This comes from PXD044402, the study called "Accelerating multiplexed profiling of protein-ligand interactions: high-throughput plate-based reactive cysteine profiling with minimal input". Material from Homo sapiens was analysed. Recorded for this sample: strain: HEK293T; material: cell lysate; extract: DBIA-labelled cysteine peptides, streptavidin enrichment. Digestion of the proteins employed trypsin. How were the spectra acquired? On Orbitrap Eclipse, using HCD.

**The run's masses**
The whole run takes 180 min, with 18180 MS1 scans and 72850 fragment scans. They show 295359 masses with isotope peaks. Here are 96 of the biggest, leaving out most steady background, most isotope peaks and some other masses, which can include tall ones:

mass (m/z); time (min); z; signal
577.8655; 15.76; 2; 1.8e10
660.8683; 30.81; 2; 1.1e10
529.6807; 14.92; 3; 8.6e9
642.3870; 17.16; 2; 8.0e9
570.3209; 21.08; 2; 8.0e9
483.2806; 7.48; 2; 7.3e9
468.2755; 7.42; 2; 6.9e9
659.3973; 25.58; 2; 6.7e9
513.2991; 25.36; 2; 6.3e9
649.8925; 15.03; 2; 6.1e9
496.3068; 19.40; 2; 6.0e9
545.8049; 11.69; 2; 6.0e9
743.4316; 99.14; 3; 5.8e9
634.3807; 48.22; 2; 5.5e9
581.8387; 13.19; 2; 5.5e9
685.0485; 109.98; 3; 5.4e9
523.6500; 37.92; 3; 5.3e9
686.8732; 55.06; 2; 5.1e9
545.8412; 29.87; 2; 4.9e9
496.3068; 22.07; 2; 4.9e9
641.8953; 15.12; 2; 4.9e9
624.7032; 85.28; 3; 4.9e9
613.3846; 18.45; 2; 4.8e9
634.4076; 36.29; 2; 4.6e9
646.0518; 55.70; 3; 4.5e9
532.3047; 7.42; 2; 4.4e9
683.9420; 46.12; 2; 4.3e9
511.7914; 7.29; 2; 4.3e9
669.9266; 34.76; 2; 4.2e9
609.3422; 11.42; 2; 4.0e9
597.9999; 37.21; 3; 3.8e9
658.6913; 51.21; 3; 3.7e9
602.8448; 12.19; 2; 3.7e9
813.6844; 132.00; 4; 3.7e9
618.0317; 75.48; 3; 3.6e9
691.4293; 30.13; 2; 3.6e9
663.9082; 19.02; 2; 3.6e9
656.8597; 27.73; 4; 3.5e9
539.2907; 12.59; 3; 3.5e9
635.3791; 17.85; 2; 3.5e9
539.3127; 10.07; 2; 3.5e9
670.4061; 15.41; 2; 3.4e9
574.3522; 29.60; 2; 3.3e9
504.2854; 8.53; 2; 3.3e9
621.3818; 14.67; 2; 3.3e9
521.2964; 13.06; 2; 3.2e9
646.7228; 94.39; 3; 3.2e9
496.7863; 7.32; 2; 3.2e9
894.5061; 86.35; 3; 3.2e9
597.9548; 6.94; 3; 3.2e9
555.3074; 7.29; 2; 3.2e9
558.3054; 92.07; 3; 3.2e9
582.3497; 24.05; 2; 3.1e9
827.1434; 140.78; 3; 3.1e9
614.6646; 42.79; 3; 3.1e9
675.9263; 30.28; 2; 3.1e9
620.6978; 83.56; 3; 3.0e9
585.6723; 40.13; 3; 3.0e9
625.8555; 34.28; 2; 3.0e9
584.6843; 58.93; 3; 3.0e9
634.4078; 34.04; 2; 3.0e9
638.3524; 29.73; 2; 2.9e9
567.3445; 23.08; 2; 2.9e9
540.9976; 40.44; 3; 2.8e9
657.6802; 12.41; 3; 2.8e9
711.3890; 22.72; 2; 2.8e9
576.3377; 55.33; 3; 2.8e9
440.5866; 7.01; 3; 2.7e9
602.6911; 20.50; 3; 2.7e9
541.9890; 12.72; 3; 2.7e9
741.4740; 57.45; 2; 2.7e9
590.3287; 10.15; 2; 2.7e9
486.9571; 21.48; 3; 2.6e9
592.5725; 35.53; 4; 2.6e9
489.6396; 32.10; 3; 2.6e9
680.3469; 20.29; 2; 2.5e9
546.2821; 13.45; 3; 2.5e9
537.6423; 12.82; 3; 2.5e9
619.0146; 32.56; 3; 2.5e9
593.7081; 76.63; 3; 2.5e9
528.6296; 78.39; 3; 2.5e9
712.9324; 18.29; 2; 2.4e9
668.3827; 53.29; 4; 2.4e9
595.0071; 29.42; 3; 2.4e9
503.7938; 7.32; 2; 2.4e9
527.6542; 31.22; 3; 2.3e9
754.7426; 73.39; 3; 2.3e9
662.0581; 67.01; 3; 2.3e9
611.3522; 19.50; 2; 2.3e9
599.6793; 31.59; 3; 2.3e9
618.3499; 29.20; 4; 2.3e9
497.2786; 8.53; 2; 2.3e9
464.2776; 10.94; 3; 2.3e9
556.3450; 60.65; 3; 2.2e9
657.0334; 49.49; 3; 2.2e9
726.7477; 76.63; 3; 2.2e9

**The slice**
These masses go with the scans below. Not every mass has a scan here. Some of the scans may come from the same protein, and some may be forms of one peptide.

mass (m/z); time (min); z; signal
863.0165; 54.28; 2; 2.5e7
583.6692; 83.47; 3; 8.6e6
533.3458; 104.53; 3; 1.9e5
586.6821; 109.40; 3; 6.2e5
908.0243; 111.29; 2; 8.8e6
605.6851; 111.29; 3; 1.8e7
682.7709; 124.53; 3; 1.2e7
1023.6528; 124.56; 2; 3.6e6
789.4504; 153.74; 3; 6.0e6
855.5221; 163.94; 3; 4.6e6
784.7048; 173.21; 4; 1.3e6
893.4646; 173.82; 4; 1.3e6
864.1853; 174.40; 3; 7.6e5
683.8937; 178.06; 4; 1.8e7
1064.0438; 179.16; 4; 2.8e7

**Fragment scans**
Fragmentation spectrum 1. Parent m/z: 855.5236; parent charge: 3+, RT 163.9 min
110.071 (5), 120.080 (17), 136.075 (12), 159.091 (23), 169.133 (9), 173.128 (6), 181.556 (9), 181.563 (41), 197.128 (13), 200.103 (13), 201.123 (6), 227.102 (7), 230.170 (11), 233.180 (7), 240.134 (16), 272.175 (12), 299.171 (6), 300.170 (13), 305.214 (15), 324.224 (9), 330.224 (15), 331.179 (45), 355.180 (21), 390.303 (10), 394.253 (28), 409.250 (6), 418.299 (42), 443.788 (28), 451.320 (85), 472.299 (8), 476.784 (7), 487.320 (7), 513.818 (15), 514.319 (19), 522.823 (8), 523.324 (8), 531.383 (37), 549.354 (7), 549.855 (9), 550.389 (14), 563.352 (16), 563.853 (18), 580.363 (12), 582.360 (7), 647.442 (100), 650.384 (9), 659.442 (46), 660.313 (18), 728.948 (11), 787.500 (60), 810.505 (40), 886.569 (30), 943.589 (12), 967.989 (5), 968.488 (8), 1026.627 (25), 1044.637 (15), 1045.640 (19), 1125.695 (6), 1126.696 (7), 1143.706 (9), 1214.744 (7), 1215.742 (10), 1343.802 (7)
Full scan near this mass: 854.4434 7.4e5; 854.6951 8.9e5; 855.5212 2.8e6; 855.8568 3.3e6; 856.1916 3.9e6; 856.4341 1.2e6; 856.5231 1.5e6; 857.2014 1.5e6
Best match: [TMTpro]-LLQQVGTVAQLWIYPVK[TMTpro], probability 99%
Assignments: {"imm. Y": 136.08, "imm. W": 159.09, "internal-PV-CO": 169.13, "internal-TV-CO": 173.13, "internal-PV": 197.13, "internal-AQ": 200.10, "internal-TV": 201.12, "internal-LW-CO": 272.18, "internal-VAQ": 299.17, "internal-LW": 300.17, "cleaved tag": 305.21, "y3^2+": 324.22, "a1": 390.30, "b1": 418.30, "y1": 451.32, "b2": 531.38, "y2": 550.39, "y3": 647.44, "b3": 659.44, "b4": 787.50, "y4": 810.51, "b5": 886.57, "b6": 943.59, "b7-H2O": 1026.63, "b7": 1044.64, "b8-H2O": 1125.70, "b8-H2O isotope": 1126.70, "b8": 1143.71, "b9": 1214.74, "b9 isotope": 1215.74}

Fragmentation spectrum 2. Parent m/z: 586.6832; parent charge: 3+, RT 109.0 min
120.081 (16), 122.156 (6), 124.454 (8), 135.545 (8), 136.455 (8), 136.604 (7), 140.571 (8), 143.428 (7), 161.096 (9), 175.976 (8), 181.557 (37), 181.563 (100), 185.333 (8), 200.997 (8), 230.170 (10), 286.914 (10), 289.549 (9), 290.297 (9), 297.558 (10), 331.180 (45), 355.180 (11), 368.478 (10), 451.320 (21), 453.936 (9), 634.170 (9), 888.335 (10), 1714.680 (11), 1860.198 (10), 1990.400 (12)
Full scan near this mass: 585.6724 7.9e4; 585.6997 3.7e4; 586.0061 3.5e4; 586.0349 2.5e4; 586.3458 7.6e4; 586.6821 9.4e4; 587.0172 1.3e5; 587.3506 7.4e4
Best match: none found

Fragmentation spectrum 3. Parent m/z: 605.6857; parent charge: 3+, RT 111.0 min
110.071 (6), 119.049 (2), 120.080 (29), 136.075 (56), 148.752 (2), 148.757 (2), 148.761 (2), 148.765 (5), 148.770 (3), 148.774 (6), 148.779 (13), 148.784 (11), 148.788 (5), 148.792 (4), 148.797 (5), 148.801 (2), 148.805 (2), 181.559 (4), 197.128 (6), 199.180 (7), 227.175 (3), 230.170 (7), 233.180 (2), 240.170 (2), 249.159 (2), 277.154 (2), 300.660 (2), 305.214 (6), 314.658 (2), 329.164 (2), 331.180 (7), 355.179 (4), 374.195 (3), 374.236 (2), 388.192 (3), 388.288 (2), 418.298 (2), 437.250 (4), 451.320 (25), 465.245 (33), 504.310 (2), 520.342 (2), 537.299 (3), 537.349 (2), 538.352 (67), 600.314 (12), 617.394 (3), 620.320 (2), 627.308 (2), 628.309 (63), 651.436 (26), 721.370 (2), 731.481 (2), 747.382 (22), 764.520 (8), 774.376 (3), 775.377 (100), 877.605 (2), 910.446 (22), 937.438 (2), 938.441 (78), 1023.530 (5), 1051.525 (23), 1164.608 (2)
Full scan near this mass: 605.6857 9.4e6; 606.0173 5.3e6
Best match: [TMTpro]-C[Carbamidomethyl]YFYLLISK[TMTpro], probability 99%
Assignments: {"imm. F": 120.08, "imm. Y": 136.08, "internal-LL-CO": 199.18, "internal-LL": 227.18, "internal-YL-CO": 249.16, "internal-YL": 277.15, "cleaved tag": 305.21, "a1": 437.25, "y1": 451.32, "b1": 465.25, "y2-H2O": 520.34, "y2": 538.35, "a2": 600.31, "b2": 628.31, "y3": 651.44, "a3": 747.38, "y4": 764.52, "b3": 775.38, "y5": 877.61, "a4": 910.45, "b4": 938.44, "a5": 1023.53, "b5": 1051.53, "b6": 1164.61}

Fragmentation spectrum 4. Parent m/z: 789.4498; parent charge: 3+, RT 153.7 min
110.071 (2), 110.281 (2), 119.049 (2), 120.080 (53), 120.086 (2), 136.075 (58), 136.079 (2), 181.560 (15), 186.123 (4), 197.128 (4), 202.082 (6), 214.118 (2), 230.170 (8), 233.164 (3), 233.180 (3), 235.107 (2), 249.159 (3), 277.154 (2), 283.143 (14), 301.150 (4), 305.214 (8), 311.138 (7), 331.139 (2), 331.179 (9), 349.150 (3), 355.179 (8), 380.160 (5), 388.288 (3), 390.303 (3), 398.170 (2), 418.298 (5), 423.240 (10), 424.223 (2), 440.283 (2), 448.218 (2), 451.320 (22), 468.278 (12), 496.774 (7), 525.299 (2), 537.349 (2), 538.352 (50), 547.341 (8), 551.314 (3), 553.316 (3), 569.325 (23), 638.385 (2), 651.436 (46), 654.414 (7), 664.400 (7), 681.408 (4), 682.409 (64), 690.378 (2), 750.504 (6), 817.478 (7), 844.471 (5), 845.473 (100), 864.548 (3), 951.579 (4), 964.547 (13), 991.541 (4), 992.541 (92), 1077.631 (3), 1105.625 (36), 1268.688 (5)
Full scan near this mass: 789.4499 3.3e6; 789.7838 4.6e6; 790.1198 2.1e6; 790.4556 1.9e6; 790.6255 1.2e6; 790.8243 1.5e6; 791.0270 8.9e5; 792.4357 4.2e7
Best match: [TMTpro]-YTIYFIYFSNVISK[TMTpro], probability 99%
Assignments: {"imm. F": 120.08, "imm. Y": 136.08, "internal-NV-CO": 186.12, "internal-SN": 202.08, "internal-NV": 214.12, "internal-FS": 235.11, "internal-IY-CO": 249.16, "internal-IY": 277.15, "internal-YF-CO": 283.14, "internal-SNV": 301.15, "cleaved tag": 305.21, "internal-YF": 311.14, "internal-FSN-H2O": 331.14, "internal-FSN": 349.15, "internal-YFS-H2O": 380.16, "internal-YFS": 398.17, "internal-IYF": 424.22, "a1": 440.28, "internal-FSNV": 448.22, "y1": 451.32, "b1": 468.28, "y2": 538.35, "b2-H2O": 551.31, "b2": 569.33, "y3": 651.44, "a3": 654.41, "b3-H2O": 664.40, "b3": 682.41, "y4": 750.50, "a4": 817.48, "b4": 845.47, "y5": 864.55, "y6": 951.58, "a5": 964.55, "b5": 992.54, "a6": 1077.63, "b6": 1105.63, "b7": 1268.69}

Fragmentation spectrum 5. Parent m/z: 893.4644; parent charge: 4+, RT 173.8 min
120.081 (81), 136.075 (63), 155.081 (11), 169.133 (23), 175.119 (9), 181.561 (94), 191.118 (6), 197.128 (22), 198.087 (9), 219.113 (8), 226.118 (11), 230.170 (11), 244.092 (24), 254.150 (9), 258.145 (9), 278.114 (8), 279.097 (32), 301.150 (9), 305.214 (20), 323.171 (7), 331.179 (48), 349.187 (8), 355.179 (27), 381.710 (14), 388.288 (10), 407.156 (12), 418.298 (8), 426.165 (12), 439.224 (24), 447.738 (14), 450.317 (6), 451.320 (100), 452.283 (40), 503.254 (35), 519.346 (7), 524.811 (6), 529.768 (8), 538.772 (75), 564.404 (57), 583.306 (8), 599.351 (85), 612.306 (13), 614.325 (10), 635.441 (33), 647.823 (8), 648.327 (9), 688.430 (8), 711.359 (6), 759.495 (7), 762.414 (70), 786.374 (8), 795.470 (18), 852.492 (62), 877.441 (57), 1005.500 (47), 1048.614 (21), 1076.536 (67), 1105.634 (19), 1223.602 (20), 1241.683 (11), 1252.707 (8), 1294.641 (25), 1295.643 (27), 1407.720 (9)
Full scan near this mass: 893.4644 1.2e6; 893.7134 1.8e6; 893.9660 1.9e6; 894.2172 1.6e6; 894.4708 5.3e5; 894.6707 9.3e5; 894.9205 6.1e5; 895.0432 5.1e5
Best match: [TMTpro]-FFYDQAFAIYGGVSGLYDFGPVGC[Carbamidomethyl]ALK[TMTpro], probability 99%
Assignments: {"imm. F": 120.08, "imm. Y": 136.08, "internal-GP": 155.08, "internal-PV-CO": 169.13, "internal-AF-CO": 191.12, "internal-PV": 197.13, "internal-AF": 219.11, "internal-DQ": 244.09, "internal-GPV": 254.15, "internal-SGL": 258.15, "internal-YGG": 278.11, "internal-YD": 279.10, "internal-GGVS": 301.15, "cleaved tag": 305.21, "internal-YDQ": 407.16, "internal-FYD": 426.17, "y1": 451.32, "b1": 452.28, "y7^2+": 524.81, "y2": 564.40, "b2": 599.35, "y3": 635.44, "b3": 762.41, "y4": 795.47, "y5": 852.49, "b4": 877.44, "b5": 1005.50, "y7": 1048.61, "b6": 1076.54, "y8": 1105.63, "b7": 1223.60, "y9": 1252.71, "b8": 1294.64, "b8 isotope": 1295.64, "b9": 1407.72}

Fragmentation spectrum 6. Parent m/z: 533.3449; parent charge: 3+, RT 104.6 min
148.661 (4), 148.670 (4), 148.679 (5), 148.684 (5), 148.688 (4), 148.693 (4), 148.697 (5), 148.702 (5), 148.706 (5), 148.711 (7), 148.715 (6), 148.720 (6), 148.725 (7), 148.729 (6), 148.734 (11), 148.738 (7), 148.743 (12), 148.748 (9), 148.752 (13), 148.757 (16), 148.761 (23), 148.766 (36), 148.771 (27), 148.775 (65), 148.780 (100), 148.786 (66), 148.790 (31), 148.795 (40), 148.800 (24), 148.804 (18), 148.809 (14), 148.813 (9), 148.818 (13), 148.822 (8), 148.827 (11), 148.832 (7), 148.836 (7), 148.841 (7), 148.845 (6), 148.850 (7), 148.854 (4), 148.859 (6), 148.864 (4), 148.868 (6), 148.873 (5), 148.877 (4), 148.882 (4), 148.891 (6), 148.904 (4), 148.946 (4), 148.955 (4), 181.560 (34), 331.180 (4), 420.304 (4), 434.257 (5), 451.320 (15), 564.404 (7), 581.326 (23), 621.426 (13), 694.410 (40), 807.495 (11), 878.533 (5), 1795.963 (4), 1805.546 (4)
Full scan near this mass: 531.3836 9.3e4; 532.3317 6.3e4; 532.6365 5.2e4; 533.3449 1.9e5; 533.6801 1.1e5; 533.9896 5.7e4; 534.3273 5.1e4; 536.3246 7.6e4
Best match: [TMTpro]-EFLIAVGLK[TMTpro], probability 90%
Assignments: {"b1": 434.26, "y1": 451.32, "y2": 564.40, "b2": 581.33, "y3": 621.43, "b3": 694.41, "b4": 807.50, "b5": 878.53}

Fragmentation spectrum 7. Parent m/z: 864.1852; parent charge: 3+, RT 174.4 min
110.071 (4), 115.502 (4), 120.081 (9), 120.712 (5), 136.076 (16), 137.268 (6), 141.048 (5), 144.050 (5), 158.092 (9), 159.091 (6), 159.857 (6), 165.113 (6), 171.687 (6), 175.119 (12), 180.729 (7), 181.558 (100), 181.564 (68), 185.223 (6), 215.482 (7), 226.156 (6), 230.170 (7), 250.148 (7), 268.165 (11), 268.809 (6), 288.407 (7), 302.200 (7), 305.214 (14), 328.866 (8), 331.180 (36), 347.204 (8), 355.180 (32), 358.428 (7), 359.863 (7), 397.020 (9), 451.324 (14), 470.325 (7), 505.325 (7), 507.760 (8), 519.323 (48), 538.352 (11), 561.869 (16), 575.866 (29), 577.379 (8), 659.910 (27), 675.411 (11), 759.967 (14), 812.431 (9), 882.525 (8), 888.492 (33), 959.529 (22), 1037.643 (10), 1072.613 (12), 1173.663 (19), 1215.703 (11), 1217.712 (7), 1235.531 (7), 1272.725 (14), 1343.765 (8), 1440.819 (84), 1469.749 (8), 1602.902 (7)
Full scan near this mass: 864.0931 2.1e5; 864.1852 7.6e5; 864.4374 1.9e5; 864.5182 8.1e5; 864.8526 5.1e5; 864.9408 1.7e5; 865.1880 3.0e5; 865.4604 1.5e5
Best match: [TMTpro]-K[TMTpro]WNLPAVTIAWLLETAR, probability 99%
Assignments: {"y1-NH3": 158.09, "imm. W": 159.09, "y1": 175.12, "internal-PAV": 268.17, "cleaved tag": 305.21, "y3": 347.20, "b3^2+": 519.32, "b4^2+": 575.87, "b6^2+": 659.91, "b8^2+": 759.97, "y7": 888.49, "y8": 959.53, "b3": 1037.64, "y9": 1072.61, "y10": 1173.66, "y11": 1272.73, "y12": 1343.77, "y13": 1440.82}

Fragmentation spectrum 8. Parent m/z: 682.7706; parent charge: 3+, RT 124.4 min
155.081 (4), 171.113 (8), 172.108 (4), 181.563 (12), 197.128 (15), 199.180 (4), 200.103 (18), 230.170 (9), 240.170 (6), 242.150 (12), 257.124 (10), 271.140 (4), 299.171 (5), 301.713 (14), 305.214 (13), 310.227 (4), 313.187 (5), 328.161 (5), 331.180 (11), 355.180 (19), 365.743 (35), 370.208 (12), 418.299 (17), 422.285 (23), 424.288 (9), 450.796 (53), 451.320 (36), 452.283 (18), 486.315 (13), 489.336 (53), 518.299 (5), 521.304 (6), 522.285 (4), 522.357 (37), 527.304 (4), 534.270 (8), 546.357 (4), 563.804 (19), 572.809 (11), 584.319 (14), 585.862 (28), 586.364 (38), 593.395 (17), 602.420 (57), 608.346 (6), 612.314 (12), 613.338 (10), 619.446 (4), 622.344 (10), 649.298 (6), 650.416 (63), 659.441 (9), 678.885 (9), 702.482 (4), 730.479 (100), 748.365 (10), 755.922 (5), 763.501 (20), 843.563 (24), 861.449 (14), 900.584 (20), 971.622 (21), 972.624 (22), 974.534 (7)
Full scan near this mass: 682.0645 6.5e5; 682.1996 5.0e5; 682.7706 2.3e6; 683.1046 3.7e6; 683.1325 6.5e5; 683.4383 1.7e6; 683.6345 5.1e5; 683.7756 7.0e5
Best match: [TMTpro]-LAIQLGAQALLGAAK[TMTpro], probability 99%
Assignments: {"internal-LG": 171.11, "internal-AQ-CO": 172.11, "internal-AQ": 200.10, "internal-IQ": 242.15, "internal-GAQ": 257.12, "internal-AQA": 271.14, "internal-QLG": 299.17, "cleaved tag": 305.21, "internal-AIQ": 313.19, "internal-GAQA": 328.16, "internal-QLGA": 370.21, "b1": 418.30, "y1": 451.32, "b2": 489.34, "y2": 522.36, "y3": 593.40, "b3": 602.42, "y4": 650.42, "a4": 702.48, "b4": 730.48, "y5": 763.50, "b5": 843.56, "b6": 900.58, "b7": 971.62, "b7 isotope": 972.62}

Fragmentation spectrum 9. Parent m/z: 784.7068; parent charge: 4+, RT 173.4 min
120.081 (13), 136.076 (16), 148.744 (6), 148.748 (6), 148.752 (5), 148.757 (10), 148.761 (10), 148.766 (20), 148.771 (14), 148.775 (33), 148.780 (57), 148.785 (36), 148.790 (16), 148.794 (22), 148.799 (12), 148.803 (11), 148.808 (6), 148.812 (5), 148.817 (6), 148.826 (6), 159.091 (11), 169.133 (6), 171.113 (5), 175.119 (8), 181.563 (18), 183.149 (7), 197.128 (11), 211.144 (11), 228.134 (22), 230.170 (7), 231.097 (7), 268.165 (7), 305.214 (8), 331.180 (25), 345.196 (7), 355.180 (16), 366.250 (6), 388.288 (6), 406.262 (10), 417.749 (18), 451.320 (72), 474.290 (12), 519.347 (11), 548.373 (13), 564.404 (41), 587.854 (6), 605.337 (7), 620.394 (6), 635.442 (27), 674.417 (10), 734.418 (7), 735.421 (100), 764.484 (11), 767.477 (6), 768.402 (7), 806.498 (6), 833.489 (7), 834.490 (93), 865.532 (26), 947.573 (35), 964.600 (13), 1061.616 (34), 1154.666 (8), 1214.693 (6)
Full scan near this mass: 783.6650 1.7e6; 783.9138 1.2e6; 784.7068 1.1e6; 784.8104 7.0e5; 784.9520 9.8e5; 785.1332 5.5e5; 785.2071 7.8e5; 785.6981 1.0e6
Best match: [TMTpro]-TITDVINIGIGGSDLGPLMVTEALK[TMTpro], probability 99%
Assignments: {"internal-IG": 171.11, "internal-PL-CO": 183.15, "internal-PL": 211.14, "internal-IN": 228.13, "internal-TE": 231.10, "internal-LGP": 268.17, "cleaved tag": 305.21, "b1": 406.26, "y1": 451.32, "y6-NH3^2+": 474.29, "b2": 519.35, "y2": 564.40, "b3": 620.39, "y3": 635.44, "b4": 735.42, "y4": 764.48, "a5": 806.50, "b5": 834.49, "y5": 865.53, "b6": 947.57, "y6": 964.60, "b7": 1061.62, "b9-NH3": 1214.69}

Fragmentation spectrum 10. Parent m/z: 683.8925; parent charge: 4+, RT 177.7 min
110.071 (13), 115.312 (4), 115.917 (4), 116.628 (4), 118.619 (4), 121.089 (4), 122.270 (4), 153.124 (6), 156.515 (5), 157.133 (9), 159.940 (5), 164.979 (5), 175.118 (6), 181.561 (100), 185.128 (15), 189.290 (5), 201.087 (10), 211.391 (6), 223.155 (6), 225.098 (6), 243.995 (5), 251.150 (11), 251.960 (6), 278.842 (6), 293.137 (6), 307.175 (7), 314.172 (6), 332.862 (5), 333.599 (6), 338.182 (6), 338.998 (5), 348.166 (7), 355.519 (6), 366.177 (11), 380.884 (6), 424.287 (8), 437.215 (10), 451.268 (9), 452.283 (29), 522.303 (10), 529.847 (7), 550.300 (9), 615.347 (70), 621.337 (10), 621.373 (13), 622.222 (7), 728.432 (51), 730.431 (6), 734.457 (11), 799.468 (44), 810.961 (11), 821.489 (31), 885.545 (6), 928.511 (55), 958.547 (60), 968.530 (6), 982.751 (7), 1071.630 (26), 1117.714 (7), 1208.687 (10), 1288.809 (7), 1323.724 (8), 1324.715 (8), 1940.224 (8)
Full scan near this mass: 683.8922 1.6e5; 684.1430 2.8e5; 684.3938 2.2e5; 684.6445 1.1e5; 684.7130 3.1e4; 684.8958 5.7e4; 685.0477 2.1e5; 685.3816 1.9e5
Best match: [TMTpro]-FYLAELALALDHLHSLGIIYR, probability 99%
Assignments: {"imm. H": 110.07, "internal-LA-CO": 157.13, "y1": 175.12, "internal-LA": 185.13, "internal-AE": 201.09, "internal-HL-CO": 223.16, "internal-HS": 225.10, "internal-HL": 251.15, "internal-LAE": 314.17, "y2": 338.18, "internal-LDH": 366.18, "a1": 424.29, "internal-ALDH": 437.22, "y3": 451.27, "b1": 452.28, "b2": 615.35, "y5": 621.37, "b3": 728.43, "y6": 734.46, "b4": 799.47, "y14^2+": 810.96, "y7": 821.49, "b5": 928.51, "y8": 958.55, "y9": 1071.63, "y10": 1208.69, "y11": 1323.72}

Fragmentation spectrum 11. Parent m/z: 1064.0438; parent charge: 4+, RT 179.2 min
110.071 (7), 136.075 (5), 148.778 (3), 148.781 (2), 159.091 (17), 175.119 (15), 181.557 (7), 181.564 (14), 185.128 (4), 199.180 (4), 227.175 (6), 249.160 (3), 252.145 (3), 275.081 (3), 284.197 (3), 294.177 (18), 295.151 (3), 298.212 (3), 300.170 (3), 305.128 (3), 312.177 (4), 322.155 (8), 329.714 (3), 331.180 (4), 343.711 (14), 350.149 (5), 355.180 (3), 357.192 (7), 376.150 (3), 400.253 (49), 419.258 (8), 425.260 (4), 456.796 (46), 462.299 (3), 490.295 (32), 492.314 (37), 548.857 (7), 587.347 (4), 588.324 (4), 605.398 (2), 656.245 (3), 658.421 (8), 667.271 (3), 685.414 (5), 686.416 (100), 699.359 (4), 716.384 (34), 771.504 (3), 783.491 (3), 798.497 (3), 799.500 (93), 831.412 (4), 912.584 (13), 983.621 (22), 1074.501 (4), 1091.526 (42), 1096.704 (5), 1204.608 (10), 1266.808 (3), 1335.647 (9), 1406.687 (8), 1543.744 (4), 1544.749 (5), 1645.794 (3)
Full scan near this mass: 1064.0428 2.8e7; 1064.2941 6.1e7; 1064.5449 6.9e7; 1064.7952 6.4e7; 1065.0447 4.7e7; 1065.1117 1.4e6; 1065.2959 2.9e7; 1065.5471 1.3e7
Best match: [TMTpro]-NAPVLLALLGIWYINC[Carbamidomethyl]FGC[Carbamidomethyl]ETHAMLPYDQYLHR, probability 99%
Assignments: {"imm. H": 110.07, "imm. Y": 136.08, "imm. W": 159.09, "y1": 175.12, "internal-LA": 185.13, "internal-LL-CO": 199.18, "internal-LL": 227.18, "internal-NC[Carbamidomethyl]": 275.08, "internal-LLG": 284.20, "y2-NH3": 295.15, "internal-LLA": 298.21, "internal-IW": 300.17, "y2": 312.18, "internal-WY-CO": 322.16, "internal-WY": 350.15, "internal-GIW": 357.19, "internal-PYD": 376.15, "b1": 419.26, "y3": 425.26, "a2": 462.30, "b2": 490.30, "b3": 587.35, "y4": 588.32, "a4": 658.42, "internal-PYDQY": 667.27, "b4": 686.42, "y5-NH3": 699.36, "y5": 716.38, "a5": 771.50, "b5": 799.50, "y6": 831.41, "b6": 912.58, "b7": 983.62, "y8-NH3": 1074.50, "y8": 1091.53, "b8": 1096.70, "y9": 1204.61, "b10": 1266.81, "y10": 1335.65, "y11": 1406.69, "y12": 1543.74, "y12 isotope": 1544.75}

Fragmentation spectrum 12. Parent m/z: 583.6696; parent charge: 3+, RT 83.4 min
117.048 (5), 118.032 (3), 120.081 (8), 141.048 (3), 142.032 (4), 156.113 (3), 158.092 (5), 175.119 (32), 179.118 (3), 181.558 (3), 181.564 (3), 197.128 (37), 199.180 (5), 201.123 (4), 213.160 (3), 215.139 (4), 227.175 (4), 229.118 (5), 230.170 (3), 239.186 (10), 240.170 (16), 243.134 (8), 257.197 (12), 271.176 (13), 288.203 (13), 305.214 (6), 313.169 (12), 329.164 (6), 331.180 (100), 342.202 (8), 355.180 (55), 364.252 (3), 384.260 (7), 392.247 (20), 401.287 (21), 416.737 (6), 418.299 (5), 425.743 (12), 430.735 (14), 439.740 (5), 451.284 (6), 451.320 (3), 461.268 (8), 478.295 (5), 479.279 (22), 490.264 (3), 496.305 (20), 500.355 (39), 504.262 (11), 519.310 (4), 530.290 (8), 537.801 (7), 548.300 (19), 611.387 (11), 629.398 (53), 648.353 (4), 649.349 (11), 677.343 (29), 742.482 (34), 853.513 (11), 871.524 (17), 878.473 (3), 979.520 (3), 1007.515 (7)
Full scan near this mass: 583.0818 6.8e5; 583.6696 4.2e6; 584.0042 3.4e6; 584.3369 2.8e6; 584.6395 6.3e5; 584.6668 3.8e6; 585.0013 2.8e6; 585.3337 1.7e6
Best match: [TMTpro]-QPVLEFSLENLR, probability 25% or other, probability 75%
Assignments: {"imm. F": 120.08, "y1-NH3": 158.09, "y1": 175.12, "y2-NH3": 271.18, "y2": 288.20, "cleaved tag": 305.21, "internal-VLE": 342.20, "y7-H2O^2+": 430.74, "y7^2+": 439.74, "y8^2+": 504.26, "b3-H2O": 611.39, "b3": 629.40, "b4": 742.48, "b5-H2O": 853.51, "b5": 871.52, "y7": 878.47, "y8": 1007.52}

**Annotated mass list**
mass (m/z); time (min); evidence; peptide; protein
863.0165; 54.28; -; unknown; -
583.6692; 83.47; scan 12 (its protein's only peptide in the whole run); [TMTpro]-QPVLEFSLENLR (only a guess); KANSL1, if the peptide is right (rests on one peptide)
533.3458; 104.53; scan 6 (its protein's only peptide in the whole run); [TMTpro]-EFLIAVGLK[TMTpro]; ATG2B (rests on one peptide)
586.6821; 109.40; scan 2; unknown; -
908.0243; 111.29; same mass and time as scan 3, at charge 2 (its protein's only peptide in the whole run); [TMTpro]-C[Carbamidomethyl]YFYLLISK[TMTpro]; BCCIP (rests on one peptide)
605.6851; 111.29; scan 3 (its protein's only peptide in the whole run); [TMTpro]-C[Carbamidomethyl]YFYLLISK[TMTpro]; BCCIP (rests on one peptide)
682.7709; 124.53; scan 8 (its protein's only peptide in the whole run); [TMTpro]-LAIQLGAQALLGAAK[TMTpro]; PYCR2 (rests on one peptide)
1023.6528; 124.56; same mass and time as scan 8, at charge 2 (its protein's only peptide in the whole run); [TMTpro]-LAIQLGAQALLGAAK[TMTpro]; PYCR2 (rests on one peptide)
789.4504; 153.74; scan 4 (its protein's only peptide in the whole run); [TMTpro]-YTIYFIYFSNVISK[TMTpro]; VPS45 (rests on one peptide)
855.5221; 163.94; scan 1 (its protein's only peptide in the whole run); [TMTpro]-LLQQVGTVAQLWIYPVK[TMTpro]; MTARC1 (rests on one peptide)
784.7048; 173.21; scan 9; [TMTpro]-TITDVINIGIGGSDLGPLMVTEALK[TMTpro]; GPI
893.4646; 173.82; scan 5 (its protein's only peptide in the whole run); [TMTpro]-FFYDQAFAIYGGVSGLYDFGPVGC[Carbamidomethyl]ALK[TMTpro]; GARS1 (rests on one peptide)
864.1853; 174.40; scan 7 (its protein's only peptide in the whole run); [TMTpro]-K[TMTpro]WNLPAVTIAWLLETAR; TOPBP1 (rests on one peptide)
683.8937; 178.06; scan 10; [TMTpro]-FYLAELALALDHLHSLGIIYR; RPS6KA2 (or a close relative)
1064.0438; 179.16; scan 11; [TMTpro]-NAPVLLALLGIWYINC[Carbamidomethyl]FGC[Carbamidomethyl]ETHAMLPYDQYLHR; GPI

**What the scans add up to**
- Scans 9 and 11: 2 peptides of Glucose-6-phosphate isomerase (GPI, P06744). These scans cover residues 148-172 and 315-347 of its 558 residues.